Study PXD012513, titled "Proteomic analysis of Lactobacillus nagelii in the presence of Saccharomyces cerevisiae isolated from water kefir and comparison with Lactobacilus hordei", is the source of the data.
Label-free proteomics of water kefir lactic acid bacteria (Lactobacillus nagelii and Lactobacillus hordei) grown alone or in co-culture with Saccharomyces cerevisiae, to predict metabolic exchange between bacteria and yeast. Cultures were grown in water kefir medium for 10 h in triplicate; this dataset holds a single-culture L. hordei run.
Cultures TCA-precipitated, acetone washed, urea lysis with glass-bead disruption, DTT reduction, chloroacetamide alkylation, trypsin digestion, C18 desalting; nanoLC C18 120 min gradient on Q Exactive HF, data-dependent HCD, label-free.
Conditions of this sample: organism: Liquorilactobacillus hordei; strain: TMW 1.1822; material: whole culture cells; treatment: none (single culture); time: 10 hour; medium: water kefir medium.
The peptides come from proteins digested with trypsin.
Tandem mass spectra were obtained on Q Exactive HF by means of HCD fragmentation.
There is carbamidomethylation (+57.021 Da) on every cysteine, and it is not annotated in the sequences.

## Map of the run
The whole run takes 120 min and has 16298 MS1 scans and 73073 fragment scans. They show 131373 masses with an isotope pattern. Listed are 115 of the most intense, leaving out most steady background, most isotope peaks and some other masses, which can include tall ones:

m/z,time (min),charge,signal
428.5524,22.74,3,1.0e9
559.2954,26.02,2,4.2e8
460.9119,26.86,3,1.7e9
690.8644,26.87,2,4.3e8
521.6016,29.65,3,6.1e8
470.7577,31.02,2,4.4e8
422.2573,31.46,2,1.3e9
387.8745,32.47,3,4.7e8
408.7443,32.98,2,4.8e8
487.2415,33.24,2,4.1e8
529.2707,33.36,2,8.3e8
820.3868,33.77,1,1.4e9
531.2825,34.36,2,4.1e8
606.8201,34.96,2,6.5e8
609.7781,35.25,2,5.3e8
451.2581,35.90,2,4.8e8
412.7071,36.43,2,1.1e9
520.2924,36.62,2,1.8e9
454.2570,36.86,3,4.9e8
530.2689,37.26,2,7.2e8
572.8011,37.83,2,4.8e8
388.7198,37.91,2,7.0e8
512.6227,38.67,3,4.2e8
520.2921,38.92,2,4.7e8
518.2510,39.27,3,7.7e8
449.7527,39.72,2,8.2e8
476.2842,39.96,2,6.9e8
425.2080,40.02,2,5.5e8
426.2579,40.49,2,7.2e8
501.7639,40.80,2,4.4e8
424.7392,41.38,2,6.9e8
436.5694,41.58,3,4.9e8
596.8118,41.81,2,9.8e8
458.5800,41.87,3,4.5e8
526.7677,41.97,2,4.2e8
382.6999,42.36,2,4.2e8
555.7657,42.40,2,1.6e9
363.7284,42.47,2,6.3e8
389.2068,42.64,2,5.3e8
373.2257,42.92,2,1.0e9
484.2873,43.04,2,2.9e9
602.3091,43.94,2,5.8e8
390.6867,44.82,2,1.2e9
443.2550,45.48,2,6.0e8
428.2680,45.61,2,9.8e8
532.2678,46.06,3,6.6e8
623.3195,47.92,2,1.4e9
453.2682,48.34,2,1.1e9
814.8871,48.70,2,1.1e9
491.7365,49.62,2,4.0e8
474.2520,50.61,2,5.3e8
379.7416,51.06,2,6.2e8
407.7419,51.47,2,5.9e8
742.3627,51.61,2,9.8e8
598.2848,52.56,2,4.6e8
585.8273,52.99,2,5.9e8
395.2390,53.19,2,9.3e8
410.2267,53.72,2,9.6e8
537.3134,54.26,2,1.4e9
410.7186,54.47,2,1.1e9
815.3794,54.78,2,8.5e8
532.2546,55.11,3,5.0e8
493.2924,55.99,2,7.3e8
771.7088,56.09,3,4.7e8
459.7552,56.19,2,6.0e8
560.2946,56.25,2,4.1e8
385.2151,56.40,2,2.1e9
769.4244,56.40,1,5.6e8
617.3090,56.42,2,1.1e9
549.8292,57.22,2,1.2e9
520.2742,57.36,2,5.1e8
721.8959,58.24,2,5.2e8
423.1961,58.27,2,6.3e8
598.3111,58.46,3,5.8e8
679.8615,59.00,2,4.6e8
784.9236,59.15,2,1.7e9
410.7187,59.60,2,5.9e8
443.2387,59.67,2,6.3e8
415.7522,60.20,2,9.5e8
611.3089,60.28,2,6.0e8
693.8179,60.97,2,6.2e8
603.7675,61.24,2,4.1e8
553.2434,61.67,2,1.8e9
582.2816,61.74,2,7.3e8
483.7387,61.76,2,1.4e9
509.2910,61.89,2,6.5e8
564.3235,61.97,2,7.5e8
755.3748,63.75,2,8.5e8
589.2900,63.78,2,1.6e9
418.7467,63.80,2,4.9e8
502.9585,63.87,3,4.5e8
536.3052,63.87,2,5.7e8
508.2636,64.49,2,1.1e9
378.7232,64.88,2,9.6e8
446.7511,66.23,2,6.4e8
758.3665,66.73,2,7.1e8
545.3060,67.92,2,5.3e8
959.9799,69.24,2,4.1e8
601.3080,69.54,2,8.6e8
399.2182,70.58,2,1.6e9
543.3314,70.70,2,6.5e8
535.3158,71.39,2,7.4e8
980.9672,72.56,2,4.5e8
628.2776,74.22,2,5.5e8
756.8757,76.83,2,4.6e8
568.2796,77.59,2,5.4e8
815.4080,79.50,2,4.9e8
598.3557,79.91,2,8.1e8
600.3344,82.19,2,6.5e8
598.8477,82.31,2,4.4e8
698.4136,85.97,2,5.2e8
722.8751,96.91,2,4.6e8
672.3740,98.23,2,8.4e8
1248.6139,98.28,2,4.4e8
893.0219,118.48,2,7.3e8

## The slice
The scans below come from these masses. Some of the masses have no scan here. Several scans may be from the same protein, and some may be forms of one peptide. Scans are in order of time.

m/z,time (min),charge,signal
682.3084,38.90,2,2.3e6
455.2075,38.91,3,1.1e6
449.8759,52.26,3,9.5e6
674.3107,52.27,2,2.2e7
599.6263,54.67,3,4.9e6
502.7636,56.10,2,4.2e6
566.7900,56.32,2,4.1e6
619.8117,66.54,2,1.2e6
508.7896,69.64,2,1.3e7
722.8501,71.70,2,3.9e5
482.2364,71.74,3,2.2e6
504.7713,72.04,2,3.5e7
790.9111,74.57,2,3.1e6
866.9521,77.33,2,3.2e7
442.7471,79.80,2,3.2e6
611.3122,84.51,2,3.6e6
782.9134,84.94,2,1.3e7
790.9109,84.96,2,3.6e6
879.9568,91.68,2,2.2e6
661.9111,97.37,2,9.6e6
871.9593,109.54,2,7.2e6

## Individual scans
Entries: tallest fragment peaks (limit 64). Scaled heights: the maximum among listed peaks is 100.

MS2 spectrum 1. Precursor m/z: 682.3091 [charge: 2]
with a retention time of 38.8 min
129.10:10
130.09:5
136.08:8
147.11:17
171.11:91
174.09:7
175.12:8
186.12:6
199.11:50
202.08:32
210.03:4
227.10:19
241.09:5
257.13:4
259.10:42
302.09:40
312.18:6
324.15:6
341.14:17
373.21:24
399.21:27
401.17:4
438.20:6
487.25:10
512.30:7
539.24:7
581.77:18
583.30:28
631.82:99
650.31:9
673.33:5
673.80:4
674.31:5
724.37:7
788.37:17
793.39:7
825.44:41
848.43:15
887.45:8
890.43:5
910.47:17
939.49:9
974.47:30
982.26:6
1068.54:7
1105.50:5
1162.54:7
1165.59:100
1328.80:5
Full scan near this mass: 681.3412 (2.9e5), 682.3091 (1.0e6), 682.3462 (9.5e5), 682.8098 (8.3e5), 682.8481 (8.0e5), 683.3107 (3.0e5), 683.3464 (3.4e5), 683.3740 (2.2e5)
Ranking:
1) NSGMSVM[+15.9949]EISHR, probability 99%
Peak assignments: 175.12 y1; 312.18 y2; 399.21 y3; 512.30 y4; 788.37 y6; 887.45 y7; 974.47 y8; 1105.50 y9; 1162.54 y10; 581.77 y10(2+); 202.08 b2; 259.10 b3; 910.47 y8-CH4SO; 241.09 b3-H2O; 174.09 a2; 650.31 p-CH4SO(2+); 673.80 p-NH3(2+)

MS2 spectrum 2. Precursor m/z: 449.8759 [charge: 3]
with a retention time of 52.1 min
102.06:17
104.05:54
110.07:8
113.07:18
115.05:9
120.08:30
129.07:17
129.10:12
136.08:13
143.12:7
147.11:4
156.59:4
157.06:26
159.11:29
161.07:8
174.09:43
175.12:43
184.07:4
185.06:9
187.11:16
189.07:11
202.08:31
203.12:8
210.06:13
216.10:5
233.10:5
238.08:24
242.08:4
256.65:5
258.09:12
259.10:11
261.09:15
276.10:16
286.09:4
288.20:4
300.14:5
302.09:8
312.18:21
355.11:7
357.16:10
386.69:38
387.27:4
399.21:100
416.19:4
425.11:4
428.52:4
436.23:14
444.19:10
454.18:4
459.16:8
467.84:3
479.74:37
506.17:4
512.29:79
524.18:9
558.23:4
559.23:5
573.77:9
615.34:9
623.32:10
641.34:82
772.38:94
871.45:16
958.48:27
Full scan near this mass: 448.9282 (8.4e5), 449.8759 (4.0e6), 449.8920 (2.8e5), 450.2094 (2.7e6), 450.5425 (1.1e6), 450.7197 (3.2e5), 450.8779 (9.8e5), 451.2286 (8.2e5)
Relative to scan 1, this peptide measures about 16.00 Da lighter. The peaks in common include scan 1's b2, b3, y1, y2, y3 and y4. Moved by the same mass, divided by the ion's charge: that scan's y6 to 772.38, y7 to 871.45, y8 to 958.48, y10(2+) to 573.77.
Ranking:
1) NSGMSVMEISHR, probability 99%
Peak assignments: 175.12 y1; 312.18 y2; 156.59 y2(2+); 399.21 y3; 512.29 y4; 256.65 y4(2+); 641.34 y5; 772.38 y6; 386.69 y6(2+); 871.45 y7; 436.23 y7(2+); 958.48 y8; 479.74 y8(2+); 573.77 y10(2+); 202.08 b2; 259.10 b3; 623.32 y5-H2O; 184.07 b2-H2O; 185.06 b2-NH3; 242.08 b3-NH3; 459.16 b5-H2O; 558.23 b6-H2O; 174.09 a2; 159.11 int(SV-CO); 161.07 int(GM-CO); 187.11 int(SV); 189.07 int(GM); 233.10 int(ME-CO); 258.09 int(SGM-H2O); 261.09 int(ME); 276.10 int(SGM); 102.06 E immonium; 104.05 M immonium; 110.07 H immonium

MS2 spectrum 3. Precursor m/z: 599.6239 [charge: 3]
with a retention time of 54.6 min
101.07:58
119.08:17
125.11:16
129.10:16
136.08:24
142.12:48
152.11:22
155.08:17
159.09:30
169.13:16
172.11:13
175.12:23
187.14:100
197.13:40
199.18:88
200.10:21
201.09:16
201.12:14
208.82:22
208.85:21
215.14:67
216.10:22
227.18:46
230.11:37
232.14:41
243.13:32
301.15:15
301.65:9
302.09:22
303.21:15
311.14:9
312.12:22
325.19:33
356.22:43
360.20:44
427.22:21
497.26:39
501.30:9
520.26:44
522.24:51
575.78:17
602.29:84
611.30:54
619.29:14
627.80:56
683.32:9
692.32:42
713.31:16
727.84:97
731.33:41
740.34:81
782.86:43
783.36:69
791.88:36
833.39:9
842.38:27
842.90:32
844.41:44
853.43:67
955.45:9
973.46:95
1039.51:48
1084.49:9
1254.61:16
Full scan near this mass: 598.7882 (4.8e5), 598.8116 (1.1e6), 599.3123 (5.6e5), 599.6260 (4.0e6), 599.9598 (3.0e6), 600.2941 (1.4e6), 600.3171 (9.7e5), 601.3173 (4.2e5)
Ranking:
1) LTQAESQWLENHQGR, probability 90%
Peak assignments: 175.12 y1; 232.14 y2; 360.20 y3; 497.26 y4; 611.30 y5; 740.34 y6; 853.43 y7; 427.22 y7(2+); 1039.51 y8; 520.26 y8(2+); 1254.61 y10; 627.80 y10(2+); 692.32 y11(2+); 727.84 y12(2+); 791.88 y13(2+); 842.38 y14(2+); 215.14 b2; 783.36 b13(2+); 575.78 y9-NH3(2+); 619.29 y10-NH3(2+); 683.32 y11-H2O(2+); 782.86 y13-H2O(2+); 833.39 y14-H2O(2+); 197.13 b2-H2O; 325.19 b3-H2O; 187.14 a2; 172.11 int(QA-CO); 200.10 int(QA); 201.09 int(AE); 216.10 int(SQ); 230.11 int(TQ); 243.13 int(LE); 301.15 int(TQA); 101.07 Q immonium; 159.09 W immonium
Probably mixed in: IIEIEPSENR, 2+, precursor 600.32. Ions: 227.18 b2; 356.22 b3; 602.29 y5; 731.33 y6; 844.41 y7; 973.46 y8

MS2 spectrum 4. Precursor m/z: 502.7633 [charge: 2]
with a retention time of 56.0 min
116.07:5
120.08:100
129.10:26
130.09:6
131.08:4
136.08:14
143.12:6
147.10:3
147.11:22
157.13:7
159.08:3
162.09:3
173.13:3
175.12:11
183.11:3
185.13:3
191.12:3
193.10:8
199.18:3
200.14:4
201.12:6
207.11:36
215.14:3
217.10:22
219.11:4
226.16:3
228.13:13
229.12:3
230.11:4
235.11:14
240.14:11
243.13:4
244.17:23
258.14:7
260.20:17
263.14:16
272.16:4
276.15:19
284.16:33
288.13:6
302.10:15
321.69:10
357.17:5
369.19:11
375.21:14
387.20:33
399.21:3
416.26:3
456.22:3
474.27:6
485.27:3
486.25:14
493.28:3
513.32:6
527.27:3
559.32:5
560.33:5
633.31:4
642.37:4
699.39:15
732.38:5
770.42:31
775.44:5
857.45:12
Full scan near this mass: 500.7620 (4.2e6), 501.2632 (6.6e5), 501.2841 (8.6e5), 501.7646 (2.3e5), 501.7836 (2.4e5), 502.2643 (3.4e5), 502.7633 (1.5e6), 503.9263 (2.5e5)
Ranking:
1) FSAGPAVMPK, probability 99%
Peak assignments: 147.11 y1; 244.17 y2; 375.21 y3; 474.27 y4; 642.37 y6; 321.69 y6(2+); 699.39 y7; 770.42 y8; 857.45 y9; 235.11 b2; 129.10 y1-H2O; 130.09 y1-NH3; 226.16 y2-H2O; 217.10 b2-H2O; 288.13 b3-H2O; 207.11 a2; 131.08 int(SA-CO); 159.08 int(SA); 399.21 int(PAVM); 120.08 F immonium

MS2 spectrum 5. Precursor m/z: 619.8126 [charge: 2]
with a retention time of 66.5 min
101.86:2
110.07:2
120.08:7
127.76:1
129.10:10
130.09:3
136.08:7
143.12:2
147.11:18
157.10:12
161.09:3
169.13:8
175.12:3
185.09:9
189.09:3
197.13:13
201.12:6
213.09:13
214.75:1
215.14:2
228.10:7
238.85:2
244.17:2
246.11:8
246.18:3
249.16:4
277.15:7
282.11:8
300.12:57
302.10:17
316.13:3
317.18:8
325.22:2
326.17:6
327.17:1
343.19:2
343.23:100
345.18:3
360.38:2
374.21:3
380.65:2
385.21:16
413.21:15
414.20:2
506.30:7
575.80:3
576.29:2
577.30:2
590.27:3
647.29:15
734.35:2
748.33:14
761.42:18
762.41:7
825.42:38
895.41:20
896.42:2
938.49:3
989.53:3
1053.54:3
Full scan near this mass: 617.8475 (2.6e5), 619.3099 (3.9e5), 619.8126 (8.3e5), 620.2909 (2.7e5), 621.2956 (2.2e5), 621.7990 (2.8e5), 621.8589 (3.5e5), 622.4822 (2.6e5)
Ranking:
1) SPDLPAM[+15.9949]LSYK via the M+1 peak, probability 99%
Peak assignments: 147.11 y1; 825.42 y7; 938.49 y8; 1053.54 y9; 575.80 y10(2+); 185.09 b2; 300.12 b3; 413.21 b4; 129.10 y1-H2O; 130.09 y1-NH3; 761.42 y7-CH4SO; 989.53 y9-CH4SO; 282.11 b3-H2O; 157.10 a2; 385.21 a4; 316.13 int(PAM[+15.9949]); 326.17 int(PDL); 136.08 Y immonium

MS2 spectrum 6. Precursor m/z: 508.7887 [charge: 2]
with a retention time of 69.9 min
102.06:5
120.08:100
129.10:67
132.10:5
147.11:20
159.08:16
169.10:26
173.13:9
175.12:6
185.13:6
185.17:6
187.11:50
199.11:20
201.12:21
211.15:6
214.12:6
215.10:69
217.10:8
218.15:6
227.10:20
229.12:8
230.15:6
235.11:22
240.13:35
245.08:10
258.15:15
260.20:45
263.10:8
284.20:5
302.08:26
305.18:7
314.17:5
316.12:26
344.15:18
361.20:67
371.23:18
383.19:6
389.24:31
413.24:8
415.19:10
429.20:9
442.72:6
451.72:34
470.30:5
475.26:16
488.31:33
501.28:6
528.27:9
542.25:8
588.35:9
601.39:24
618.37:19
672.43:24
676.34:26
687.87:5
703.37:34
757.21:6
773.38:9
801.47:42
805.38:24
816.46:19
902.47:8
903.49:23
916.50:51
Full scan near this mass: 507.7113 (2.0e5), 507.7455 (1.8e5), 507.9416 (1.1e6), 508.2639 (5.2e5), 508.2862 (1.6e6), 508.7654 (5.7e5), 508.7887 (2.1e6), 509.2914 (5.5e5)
Ranking:
1) VDEALVEKI via the M+1 peak, probability 99%
Peak assignments: 132.10 y1; 260.20 y2; 389.24 y3; 488.31 y4; 601.39 y5; 672.43 y6; 801.47 y7; 916.50 y8; 215.10 b2; 344.15 b3; 415.19 b4; 528.27 b5; 371.23 y3-H2O; 470.30 y4-H2O; 187.11 a2; 284.20 int(ALV); 314.17 int(EAL); 316.12 int(DEA); 413.24 int(EALV); 429.20 int(DEAL); 102.06 E immonium

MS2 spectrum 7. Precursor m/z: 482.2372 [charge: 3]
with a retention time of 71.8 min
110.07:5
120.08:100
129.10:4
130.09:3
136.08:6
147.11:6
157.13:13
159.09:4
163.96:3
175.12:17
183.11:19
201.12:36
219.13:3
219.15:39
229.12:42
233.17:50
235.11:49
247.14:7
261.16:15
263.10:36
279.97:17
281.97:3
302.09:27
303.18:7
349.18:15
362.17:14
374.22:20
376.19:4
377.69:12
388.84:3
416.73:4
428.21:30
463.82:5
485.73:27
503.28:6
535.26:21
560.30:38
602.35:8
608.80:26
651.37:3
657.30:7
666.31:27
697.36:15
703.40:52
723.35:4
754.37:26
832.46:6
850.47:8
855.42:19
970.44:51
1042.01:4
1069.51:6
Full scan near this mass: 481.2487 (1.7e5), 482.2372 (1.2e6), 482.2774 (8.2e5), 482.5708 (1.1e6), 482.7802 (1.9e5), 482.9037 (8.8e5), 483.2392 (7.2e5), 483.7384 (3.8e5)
Ranking:
1) IDFVDTGHWAQR, probability 99%
Peak assignments: 175.12 y1; 303.18 y2; 374.22 y3; 560.30 y4; 697.36 y5; 349.18 y5(2+); 754.37 y6; 377.69 y6(2+); 855.42 y7; 428.21 y7(2+); 970.44 y8; 485.73 y8(2+); 1069.51 y9; 535.26 y9(2+); 608.80 y10(2+); 666.31 y11(2+); 229.12 b2; 376.19 b3; 657.30 y11-H2O(2+); 201.12 a2; 219.15 int(FV-CO); 235.11 int(DF-CO); 247.14 int(FV); 263.10 int(DF); 362.17 int(DFV); 110.07 H immonium; 120.08 F immonium; 159.09 W immonium
Probably mixed in: LFTVADAVK, 2+, precursor 482.28. Ions: 147.11 y1; 261.16 b2; 503.28 y5; 602.35 y6; 703.40 y7; 850.47 y8

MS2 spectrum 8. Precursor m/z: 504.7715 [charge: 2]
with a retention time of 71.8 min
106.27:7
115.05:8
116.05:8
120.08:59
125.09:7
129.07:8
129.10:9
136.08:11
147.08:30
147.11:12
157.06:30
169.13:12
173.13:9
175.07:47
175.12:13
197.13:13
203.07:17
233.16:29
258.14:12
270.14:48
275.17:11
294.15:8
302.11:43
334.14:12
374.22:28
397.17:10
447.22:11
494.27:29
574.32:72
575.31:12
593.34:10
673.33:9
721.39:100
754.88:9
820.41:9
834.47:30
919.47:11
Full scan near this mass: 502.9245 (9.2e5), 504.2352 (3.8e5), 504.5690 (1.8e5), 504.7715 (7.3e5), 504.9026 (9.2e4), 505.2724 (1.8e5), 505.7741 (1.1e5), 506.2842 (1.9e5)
Ranking:
1) SSLFADIQK, probability 99%
Peak assignments: 147.11 y1; 275.17 y2; 574.32 y5; 721.39 y6; 834.47 y7; 175.07 b2; 129.10 y1-H2O; 258.14 y2-NH3; 157.06 b2-H2O; 270.14 b3-H2O; 147.08 a2; 334.14 int(FAD); 447.22 int(LFAD); 120.08 F immonium

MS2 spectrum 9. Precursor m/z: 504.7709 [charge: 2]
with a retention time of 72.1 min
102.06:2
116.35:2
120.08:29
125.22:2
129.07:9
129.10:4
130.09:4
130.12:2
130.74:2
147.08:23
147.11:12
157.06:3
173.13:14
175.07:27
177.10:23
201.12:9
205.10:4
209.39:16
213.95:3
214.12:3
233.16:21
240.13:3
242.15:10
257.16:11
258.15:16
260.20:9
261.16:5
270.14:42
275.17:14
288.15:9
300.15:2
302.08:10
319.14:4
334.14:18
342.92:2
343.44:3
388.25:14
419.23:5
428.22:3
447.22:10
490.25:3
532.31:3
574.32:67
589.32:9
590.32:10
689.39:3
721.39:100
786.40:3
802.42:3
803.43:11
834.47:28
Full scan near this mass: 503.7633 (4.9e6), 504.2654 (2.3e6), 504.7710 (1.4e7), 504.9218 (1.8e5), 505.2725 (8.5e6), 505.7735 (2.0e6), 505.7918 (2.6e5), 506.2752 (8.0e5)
Same precursor as scan 8 and at about the same time. Recurring here: scan 8's b2, y1, y2, y5, y6 and y7.
Ranking:
1) SSLFADIQK, probability 99%
Peak assignments: 147.11 y1; 275.17 y2; 388.25 y3; 574.32 y5; 721.39 y6; 834.47 y7; 175.07 b2; 288.15 b3; 129.10 y1-H2O; 130.09 y1-NH3; 257.16 y2-H2O; 258.15 y2-NH3; 157.06 b2-H2O; 270.14 b3-H2O; 147.08 a2; 173.13 int(SL-CO); 201.12 int(SL); 233.16 int(LF-CO); 242.15 int(IQ); 261.16 int(LF); 300.15 int(ADI); 334.14 int(FAD); 419.23 int(SLFA); 428.22 int(ADIQ); 447.22 int(LFAD); 120.08 F immonium

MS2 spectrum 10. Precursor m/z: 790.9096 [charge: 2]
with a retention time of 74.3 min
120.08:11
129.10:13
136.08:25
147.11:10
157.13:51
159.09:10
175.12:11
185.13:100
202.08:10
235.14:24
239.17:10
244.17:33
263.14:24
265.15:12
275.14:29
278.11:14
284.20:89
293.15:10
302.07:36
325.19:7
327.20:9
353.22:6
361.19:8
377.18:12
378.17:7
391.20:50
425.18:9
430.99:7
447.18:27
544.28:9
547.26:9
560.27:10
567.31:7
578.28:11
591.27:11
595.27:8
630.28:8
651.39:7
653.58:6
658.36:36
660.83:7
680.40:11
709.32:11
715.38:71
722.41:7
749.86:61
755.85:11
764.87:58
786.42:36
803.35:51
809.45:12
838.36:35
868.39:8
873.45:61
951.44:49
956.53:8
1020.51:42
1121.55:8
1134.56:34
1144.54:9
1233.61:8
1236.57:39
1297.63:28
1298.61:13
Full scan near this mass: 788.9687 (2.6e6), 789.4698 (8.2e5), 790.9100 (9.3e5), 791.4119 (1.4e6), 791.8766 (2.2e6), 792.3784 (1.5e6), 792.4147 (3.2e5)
Ranking:
1) AIVYNFSAGPAVM[+15.9949]PK, probability 99%
Peak assignments: 147.11 y1; 244.17 y2; 391.20 y3; 658.36 y6; 715.38 y7; 786.42 y8; 873.45 y9; 1134.56 y11; 1297.63 y12; 185.13 b2; 284.20 b3; 1020.51 b10; 129.10 y1-H2O; 327.20 y3-CH4SO; 651.39 y7-CH4SO; 809.45 y9-CH4SO; 544.28 b5-NH3; 157.13 a2; 235.14 int(VY-CO); 263.14 int(VY); 278.11 int(YN); 325.19 int(GPAV); 377.18 int(VYN); 425.18 int(YNF); 120.08 F immonium; 136.08 Y immonium

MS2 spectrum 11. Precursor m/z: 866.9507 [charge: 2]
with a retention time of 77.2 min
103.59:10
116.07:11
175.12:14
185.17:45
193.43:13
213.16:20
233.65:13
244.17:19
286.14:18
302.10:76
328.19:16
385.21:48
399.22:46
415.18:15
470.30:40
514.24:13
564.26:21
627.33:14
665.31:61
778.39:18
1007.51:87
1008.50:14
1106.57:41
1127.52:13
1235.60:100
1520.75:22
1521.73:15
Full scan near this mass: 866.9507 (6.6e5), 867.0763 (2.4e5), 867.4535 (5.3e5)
Ranking:
1) LVDGIEVTQITSGADSK, probability 99%
Peak assignments: 564.26 y6; 665.31 y7; 778.39 y8; 1007.51 y10; 1106.57 y11; 1235.60 y12; 1520.75 y15; 213.16 b2; 328.19 b3; 385.21 b4; 627.33 b6; 185.17 a2; 286.14 int(DGI); 399.22 int(GIEV); 415.18 int(DGIE)

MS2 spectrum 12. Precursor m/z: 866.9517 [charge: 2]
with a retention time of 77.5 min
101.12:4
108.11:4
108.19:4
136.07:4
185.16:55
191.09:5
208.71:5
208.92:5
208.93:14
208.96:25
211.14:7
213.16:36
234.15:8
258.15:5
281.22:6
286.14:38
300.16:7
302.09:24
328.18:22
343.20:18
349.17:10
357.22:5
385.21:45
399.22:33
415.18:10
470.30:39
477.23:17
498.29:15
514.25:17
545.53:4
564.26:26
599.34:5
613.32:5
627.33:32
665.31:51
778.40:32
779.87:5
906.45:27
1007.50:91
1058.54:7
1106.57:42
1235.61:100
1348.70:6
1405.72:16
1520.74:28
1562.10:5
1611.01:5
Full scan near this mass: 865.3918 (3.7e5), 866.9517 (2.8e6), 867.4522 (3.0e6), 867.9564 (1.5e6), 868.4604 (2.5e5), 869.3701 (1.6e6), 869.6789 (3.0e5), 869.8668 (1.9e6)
The same precursor as scan 11 and at about the same time. The peaks in common include that scan's b6, y6, y7, y8, y10, y11, y12 and y15.
Ranking:
1) LVDGIEVTQITSGADSK, probability 99%
Peak assignments: 234.15 y2; 349.17 y3; 477.23 y5; 564.26 y6; 665.31 y7; 778.40 y8; 906.45 y9; 1007.50 y10; 1106.57 y11; 1235.61 y12; 1348.70 y13; 1405.72 y14; 1520.74 y15; 213.16 b2; 328.18 b3; 385.21 b4; 498.29 b5; 627.33 b6; 185.16 a2; 357.22 a4; 470.30 a5; 599.34 a6; 286.14 int(DGI); 300.16 int(GIE); 343.20 int(TQI); 399.22 int(GIEV); 415.18 int(DGIE)

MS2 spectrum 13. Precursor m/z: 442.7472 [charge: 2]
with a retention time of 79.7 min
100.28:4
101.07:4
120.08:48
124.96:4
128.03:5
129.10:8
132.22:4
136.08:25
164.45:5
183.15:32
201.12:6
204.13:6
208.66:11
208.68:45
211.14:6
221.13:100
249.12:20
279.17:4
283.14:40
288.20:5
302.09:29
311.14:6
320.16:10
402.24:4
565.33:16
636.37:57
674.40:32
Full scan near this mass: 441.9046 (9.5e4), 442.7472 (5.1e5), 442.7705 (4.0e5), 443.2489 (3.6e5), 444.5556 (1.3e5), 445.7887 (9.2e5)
Ranking:
1) TFAFTLGK, probability 90%
Peak assignments: 204.13 y2; 636.37 y6; 249.12 b2; 320.16 b3; 129.10 y1-H2O; 201.12 y4-NH3(2+); 221.13 a2; 120.08 F immonium

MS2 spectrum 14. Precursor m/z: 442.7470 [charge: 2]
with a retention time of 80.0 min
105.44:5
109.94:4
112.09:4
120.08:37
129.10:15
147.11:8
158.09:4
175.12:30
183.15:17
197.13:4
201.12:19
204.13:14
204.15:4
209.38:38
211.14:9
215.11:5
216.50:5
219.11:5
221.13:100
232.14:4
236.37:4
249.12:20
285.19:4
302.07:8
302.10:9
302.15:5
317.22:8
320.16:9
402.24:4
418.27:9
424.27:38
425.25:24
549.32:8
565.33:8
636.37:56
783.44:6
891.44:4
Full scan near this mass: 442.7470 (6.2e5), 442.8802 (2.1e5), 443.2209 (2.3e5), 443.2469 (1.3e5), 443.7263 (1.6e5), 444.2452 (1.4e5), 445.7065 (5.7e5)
Same precursor as scan 13 and at about the same time. Recurring here: that scan's b2, b3, y2 and y6.
Ranking:
1) TFAFTLGK, probability 99%
Peak assignments: 147.11 y1; 204.13 y2; 317.22 y3; 418.27 y4; 565.33 y5; 636.37 y6; 783.44 y7; 249.12 b2; 320.16 b3; 129.10 y1-H2O; 201.12 y4-NH3(2+); 302.15 b3-H2O; 221.13 a2; 219.11 int(FA); 120.08 F immonium

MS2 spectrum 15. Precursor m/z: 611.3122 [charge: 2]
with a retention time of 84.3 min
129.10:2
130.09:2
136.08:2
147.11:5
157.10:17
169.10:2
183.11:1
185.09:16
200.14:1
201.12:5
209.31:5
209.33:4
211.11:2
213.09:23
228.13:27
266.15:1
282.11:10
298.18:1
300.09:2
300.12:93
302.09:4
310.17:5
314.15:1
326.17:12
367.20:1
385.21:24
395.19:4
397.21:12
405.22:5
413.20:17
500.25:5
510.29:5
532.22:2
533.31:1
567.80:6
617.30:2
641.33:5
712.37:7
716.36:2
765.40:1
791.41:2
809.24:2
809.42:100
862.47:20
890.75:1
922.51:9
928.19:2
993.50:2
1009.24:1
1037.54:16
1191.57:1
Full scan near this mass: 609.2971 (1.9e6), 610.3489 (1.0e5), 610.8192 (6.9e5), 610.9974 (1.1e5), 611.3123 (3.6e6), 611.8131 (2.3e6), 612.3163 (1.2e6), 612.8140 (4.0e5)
Ranking:
1) SPDLPAMLSYK, probability 99%
Peak assignments: 147.11 y1; 310.17 y2; 397.21 y3; 510.29 y4; 641.33 y5; 712.37 y6; 809.42 y7; 405.22 y7(2+); 922.51 y8; 1037.54 y9; 567.80 y10(2+); 185.09 b2; 300.12 b3; 413.20 b4; 129.10 y1-H2O; 130.09 y1-NH3; 791.41 y7-H2O; 282.11 b3-H2O; 395.19 b4-H2O; 157.10 a2; 385.21 a4; 169.10 int(PA); 183.11 int(LS-H2O); 201.12 int(LS); 213.09 int(PD); 326.17 int(PDL); 500.25 int(PAMLS); 136.08 Y immonium

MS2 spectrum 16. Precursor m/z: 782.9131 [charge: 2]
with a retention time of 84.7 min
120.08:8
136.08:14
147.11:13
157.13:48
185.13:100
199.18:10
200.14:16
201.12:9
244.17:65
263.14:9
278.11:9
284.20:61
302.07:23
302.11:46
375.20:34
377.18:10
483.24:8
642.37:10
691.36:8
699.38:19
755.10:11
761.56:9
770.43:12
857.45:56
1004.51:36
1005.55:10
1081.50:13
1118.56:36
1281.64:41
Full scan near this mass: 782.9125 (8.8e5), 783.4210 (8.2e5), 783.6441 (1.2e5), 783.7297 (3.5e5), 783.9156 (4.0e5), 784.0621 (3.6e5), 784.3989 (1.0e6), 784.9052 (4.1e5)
Compared with scan 10, the neutral mass is about 15.99 Da lighter. Shared peaks include scan 10's b2, b3, y1 and y2. Shifted by that mass: that scan's y3 to 375.20, y6 to 642.37, y7 to 699.38, y8 to 770.43, y9 to 857.45.
Ranking:
1) AIVYNFSAGPAVMPK, probability 99%
Peak assignments: 147.11 y1; 244.17 y2; 375.20 y3; 642.37 y6; 699.38 y7; 770.43 y8; 857.45 y9; 1004.51 y10; 1118.56 y11; 1281.64 y12; 185.13 b2; 284.20 b3; 691.36 b6-NH3; 157.13 a2; 263.14 int(VY); 278.11 int(YN); 377.18 int(VYN); 120.08 F immonium; 136.08 Y immonium

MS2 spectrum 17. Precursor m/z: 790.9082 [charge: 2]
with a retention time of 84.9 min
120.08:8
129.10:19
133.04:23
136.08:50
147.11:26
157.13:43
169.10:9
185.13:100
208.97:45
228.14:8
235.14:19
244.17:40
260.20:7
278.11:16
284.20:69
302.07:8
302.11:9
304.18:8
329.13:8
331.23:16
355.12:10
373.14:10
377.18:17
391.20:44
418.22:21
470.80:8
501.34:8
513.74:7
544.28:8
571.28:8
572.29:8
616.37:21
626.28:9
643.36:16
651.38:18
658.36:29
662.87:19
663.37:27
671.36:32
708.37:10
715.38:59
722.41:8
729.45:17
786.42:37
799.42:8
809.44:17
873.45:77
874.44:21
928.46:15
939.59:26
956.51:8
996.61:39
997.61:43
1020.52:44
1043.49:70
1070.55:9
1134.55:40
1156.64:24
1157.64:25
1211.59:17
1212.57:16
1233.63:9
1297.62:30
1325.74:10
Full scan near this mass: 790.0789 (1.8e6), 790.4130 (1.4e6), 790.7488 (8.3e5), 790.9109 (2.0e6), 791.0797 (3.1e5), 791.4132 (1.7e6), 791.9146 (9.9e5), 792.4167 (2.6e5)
Same precursor as scan 10, but 11 min later. The peaks in common include scan 10's y2, y3, y6, y7, y8, y9, y11 and y12.
Ranking:
1) AIVYNFSAGPAVM[+15.9949]PK, probability 99%
Peak assignments: 147.11 y1; 244.17 y2; 391.20 y3; 658.36 y6; 715.38 y7; 786.42 y8; 873.45 y9; 1134.55 y11; 1297.62 y12; 185.13 b2; 284.20 b3; 708.37 b6; 1020.52 b10; 129.10 y1-H2O; 651.38 y7-CH4SO; 722.41 y8-CH4SO; 1233.63 y12-CH4SO; 544.28 b5-NH3; 157.13 a2; 169.10 int(PA); 278.11 int(YN); 377.18 int(VYN); 120.08 F immonium; 136.08 Y immonium

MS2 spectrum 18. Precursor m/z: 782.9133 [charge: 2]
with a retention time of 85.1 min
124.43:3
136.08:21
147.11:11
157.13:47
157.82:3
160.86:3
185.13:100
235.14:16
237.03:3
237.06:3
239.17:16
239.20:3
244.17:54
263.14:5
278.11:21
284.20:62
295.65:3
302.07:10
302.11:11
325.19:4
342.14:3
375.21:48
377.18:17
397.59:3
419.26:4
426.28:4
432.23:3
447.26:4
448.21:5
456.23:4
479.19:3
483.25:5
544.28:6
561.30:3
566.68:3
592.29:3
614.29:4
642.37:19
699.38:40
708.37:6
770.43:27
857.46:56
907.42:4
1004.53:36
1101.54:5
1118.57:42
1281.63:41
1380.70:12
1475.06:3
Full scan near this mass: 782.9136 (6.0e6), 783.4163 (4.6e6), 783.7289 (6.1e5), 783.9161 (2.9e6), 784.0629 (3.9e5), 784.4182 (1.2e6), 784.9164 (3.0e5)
Same precursor as scan 16 and at about the same time. Shared peaks include scan 16's y3, y6, y7, y8, y9, y10, y11 and y12.
Ranking:
1) AIVYNFSAGPAVMPK, probability 99%
Peak assignments: 147.11 y1; 244.17 y2; 375.21 y3; 642.37 y6; 699.38 y7; 770.43 y8; 857.46 y9; 1004.53 y10; 1118.57 y11; 1281.63 y12; 1380.70 y13; 185.13 b2; 284.20 b3; 447.26 b4; 561.30 b5; 708.37 b6; 1101.54 y11-NH3; 544.28 b5-NH3; 157.13 a2; 419.26 a4; 235.14 int(VY-CO); 263.14 int(VY); 278.11 int(YN); 325.19 int(GPAV); 377.18 int(VYN); 136.08 Y immonium

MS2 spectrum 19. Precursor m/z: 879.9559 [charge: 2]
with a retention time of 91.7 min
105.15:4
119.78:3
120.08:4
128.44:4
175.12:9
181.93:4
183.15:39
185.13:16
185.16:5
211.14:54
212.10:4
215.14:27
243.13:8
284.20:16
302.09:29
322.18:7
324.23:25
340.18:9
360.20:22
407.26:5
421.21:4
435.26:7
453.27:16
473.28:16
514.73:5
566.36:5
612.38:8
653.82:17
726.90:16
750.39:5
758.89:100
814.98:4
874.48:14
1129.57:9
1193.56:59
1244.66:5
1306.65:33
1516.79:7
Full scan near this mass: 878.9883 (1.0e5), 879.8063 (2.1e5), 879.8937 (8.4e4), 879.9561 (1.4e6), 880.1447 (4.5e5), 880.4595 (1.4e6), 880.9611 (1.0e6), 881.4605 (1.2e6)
Ranking:
1) EIPIIGDM[+15.9949]SSNILGQR, probability 99%
Peak assignments: 175.12 y1; 360.20 y3; 473.28 y4; 874.48 y8; 1193.56 y11; 1306.65 y12; 653.82 y12(2+); 1516.79 y14; 758.89 y14(2+); 243.13 b2; 340.18 b3; 453.27 b4; 566.36 b5; 1129.57 y11-CH4SO; 726.90 y14-CH4SO(2+); 750.39 y14-NH3(2+); 322.18 b3-H2O; 435.26 b4-H2O; 215.14 a2; 183.15 int(IP-CO); 211.14 int(IP); 284.20 int(IIG); 324.23 int(IPI)

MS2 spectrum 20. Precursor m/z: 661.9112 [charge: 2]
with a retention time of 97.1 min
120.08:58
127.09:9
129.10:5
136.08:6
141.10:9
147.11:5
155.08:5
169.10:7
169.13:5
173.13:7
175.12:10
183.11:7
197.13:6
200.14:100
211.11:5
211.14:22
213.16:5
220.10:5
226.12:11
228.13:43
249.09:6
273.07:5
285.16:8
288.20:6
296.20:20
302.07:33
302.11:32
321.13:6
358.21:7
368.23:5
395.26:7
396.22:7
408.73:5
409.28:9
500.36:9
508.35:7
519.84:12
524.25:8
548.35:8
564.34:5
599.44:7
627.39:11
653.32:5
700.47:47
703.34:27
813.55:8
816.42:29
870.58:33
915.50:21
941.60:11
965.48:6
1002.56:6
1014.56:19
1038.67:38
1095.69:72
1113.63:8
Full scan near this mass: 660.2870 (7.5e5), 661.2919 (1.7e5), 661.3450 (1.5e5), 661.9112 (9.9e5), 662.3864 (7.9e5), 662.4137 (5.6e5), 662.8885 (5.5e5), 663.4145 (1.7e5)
Ranking:
1) NIGPAGLTVVIIR, probability 99%
Peak assignments: 175.12 y1; 288.20 y2; 500.36 y4; 700.47 y6; 813.55 y7; 870.58 y8; 941.60 y9; 1038.67 y10; 519.84 y10(2+); 1095.69 y11; 548.35 y11(2+); 228.13 b2; 285.16 b3; 211.11 b2-NH3; 200.14 a2; 127.09 int(GP-CO); 141.10 int(PA-CO); 155.08 int(GP); 169.10 int(PA); 213.16 int(VI); 226.12 int(GPA)
Probably mixed in: LPVVVLGPDTWK, 2+, precursor 662.39. Ions: 147.11 y1; 211.14 b2; 409.28 b4; 508.35 b5; 703.34 y6; 816.42 y7; 1014.56 y9; 1113.63 y10

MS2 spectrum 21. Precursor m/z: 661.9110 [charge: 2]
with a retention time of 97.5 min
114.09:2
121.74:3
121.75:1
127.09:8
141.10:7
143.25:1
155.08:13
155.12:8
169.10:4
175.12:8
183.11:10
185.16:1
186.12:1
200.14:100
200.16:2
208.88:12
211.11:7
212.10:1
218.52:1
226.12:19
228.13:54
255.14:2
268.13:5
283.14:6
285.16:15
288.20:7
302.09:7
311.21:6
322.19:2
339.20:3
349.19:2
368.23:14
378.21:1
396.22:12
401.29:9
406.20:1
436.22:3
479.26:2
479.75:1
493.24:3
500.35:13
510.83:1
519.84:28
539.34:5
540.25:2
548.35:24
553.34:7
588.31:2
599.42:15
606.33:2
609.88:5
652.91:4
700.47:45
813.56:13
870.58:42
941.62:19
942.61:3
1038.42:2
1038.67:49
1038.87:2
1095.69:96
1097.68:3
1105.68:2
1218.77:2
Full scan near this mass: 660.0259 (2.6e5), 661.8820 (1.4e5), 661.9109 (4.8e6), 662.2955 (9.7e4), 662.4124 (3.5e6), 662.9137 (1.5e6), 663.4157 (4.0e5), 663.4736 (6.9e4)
Same precursor as scan 20 and at about the same time. The peaks in common include that scan's y6, y7, y8, y9, y10, y10(2+), y11 and y11(2+).
Ranking:
1) NIGPAGLTVVIIR, probability 99%
Peak assignments: 175.12 y1; 288.20 y2; 401.29 y3; 500.35 y4; 599.42 y5; 700.47 y6; 813.56 y7; 870.58 y8; 941.62 y9; 1038.67 y10; 519.84 y10(2+); 1095.69 y11; 548.35 y11(2+); 228.13 b2; 285.16 b3; 510.83 y10-H2O(2+); 539.34 y11-H2O(2+); 211.11 b2-NH3; 268.13 b3-NH3; 436.22 b5-NH3; 493.24 b6-NH3; 606.33 b7-NH3; 200.14 a2; 652.91 p-H2O(2+); 127.09 int(GP-CO); 141.10 int(PA-CO); 155.08 int(GP); 169.10 int(PA); 226.12 int(GPA); 283.14 int(GPAG); 339.20 int(IGPA)

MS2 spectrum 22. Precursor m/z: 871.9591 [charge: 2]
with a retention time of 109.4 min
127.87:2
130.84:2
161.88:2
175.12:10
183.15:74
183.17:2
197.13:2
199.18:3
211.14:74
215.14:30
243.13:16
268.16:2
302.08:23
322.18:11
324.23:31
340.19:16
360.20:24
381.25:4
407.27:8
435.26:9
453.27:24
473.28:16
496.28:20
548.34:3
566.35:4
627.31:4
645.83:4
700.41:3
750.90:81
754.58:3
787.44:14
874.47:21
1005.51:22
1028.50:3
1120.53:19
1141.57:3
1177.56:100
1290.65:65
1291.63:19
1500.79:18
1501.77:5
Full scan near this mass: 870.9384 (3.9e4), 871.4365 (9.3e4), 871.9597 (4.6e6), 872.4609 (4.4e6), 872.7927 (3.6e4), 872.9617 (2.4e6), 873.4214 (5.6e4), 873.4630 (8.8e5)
Against scan 19, the neutral mass is about 15.99 Da lighter. Recurring here: scan 19's b2, b3, b4, b5, y1, y3, y4 and y8. Shifted by that mass, divided by the ion's charge: that scan's y11 to 1177.56, y12 to 1290.65, y12(2+) to 645.83, y14 to 1500.79, y14(2+) to 750.90.
Ranking:
1) EIPIIGDMSSNILGQR, probability 99%
Peak assignments: 175.12 y1; 360.20 y3; 473.28 y4; 700.41 y6; 787.44 y7; 874.47 y8; 1005.51 y9; 1120.53 y10; 1177.56 y11; 1290.65 y12; 645.83 y12(2+); 1500.79 y14; 750.90 y14(2+); 243.13 b2; 340.19 b3; 453.27 b4; 566.35 b5; 322.18 b3-H2O; 435.26 b4-H2O; 548.34 b5-H2O; 215.14 a2; 183.15 int(IP-CO); 211.14 int(IP); 324.23 int(IPI); 381.25 int(PIIG); 496.28 int(PIIGD); 627.31 int(PIIGDM)

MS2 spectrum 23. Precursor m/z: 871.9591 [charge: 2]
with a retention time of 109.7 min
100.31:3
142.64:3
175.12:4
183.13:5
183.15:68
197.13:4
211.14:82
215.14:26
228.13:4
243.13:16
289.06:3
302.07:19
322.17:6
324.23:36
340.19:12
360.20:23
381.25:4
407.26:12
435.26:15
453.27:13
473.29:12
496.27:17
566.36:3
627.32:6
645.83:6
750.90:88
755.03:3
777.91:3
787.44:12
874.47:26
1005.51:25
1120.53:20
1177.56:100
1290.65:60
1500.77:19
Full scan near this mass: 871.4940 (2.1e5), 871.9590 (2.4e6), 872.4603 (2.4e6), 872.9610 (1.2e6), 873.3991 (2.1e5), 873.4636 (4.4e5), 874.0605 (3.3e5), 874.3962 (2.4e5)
The same precursor as scan 22 and at about the same time. Recurring here: that scan's y8, y9, y10, y11, y12, y12(2+), y14 and y14(2+).
Ranking:
1) EIPIIGDMSSNILGQR, probability 99%
Peak assignments: 175.12 y1; 360.20 y3; 473.29 y4; 787.44 y7; 874.47 y8; 1005.51 y9; 1120.53 y10; 1177.56 y11; 1290.65 y12; 645.83 y12(2+); 1500.77 y14; 750.90 y14(2+); 243.13 b2; 340.19 b3; 453.27 b4; 566.36 b5; 322.17 b3-H2O; 435.26 b4-H2O; 215.14 a2; 183.15 int(IP-CO); 211.14 int(IP); 228.13 int(NI); 324.23 int(IPI); 381.25 int(PIIG); 496.27 int(PIIGD); 627.32 int(PIIGDM)

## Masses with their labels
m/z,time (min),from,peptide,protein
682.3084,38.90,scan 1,NSGMSVM[+15.9949]EISHR,serC
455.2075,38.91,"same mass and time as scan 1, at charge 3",NSGMSVM[+15.9949]EISHR,serC
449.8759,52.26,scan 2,NSGMSVMEISHR,serC
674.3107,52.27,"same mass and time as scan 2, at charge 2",NSGMSVMEISHR,serC
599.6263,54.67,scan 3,LTQAESQWLENHQGR,tRNA (Adenosine(37)-N6)-threonylcarbamoyltransferase complex dimerization subunit type 1 TsaB (A0A3S6QN41)
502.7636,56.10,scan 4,FSAGPAVMPK,serC
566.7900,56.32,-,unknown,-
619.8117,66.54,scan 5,SPDLPAM[+15.9949]LSYK via the M+1 peak,serC
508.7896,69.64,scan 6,VDEALVEKI via the M+1 peak,tRNA (Adenosine(37)-N6)-threonylcarbamoyltransferase complex dimerization subunit type 1 TsaB (A0A3S6QN41)
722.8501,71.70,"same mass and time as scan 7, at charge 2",IDFVDTGHWAQR,serC
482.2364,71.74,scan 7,IDFVDTGHWAQR,serC
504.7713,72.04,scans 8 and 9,SSLFADIQK,serC
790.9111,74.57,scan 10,AIVYNFSAGPAVM[+15.9949]PK,serC
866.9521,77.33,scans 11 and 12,LVDGIEVTQITSGADSK,serC
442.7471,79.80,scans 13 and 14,TFAFTLGK,tRNA (Adenosine(37)-N6)-threonylcarbamoyltransferase complex dimerization subunit type 1 TsaB (A0A3S6QN41)
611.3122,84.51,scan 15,SPDLPAMLSYK,serC
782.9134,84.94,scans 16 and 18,AIVYNFSAGPAVMPK,serC
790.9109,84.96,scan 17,AIVYNFSAGPAVM[+15.9949]PK,serC
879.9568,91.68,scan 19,EIPIIGDM[+15.9949]SSNILGQR,serC
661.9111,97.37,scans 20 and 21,NIGPAGLTVVIIR,serC
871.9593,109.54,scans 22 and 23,EIPIIGDMSSNILGQR,serC

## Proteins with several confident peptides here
- Scans 1, 2, 4, 5, 7, 8, 9, 10, 11, 12, 15, 16, 17, 18, 19, 20, 21, 22 and 23: 9 peptides of Phosphoserine aminotransferase (serC, A0A3Q8CZB0, Liquorilactobacillus hordei). These scans cover residues 2-16, 31-51, 94-105, 112-128, 167-182, 198-210 and 217-227 of its 363 residues.
- Scans 3, 6, 13 and 14: 3 peptides of tRNA (Adenosine(37)-N6)-threonylcarbamoyltransferase complex dimerization subunit type 1 TsaB (BSQ49_02955, A0A3S6QN41, Liquorilactobacillus hordei). These scans cover residues 81-88 and 218-241 of its 241 residues.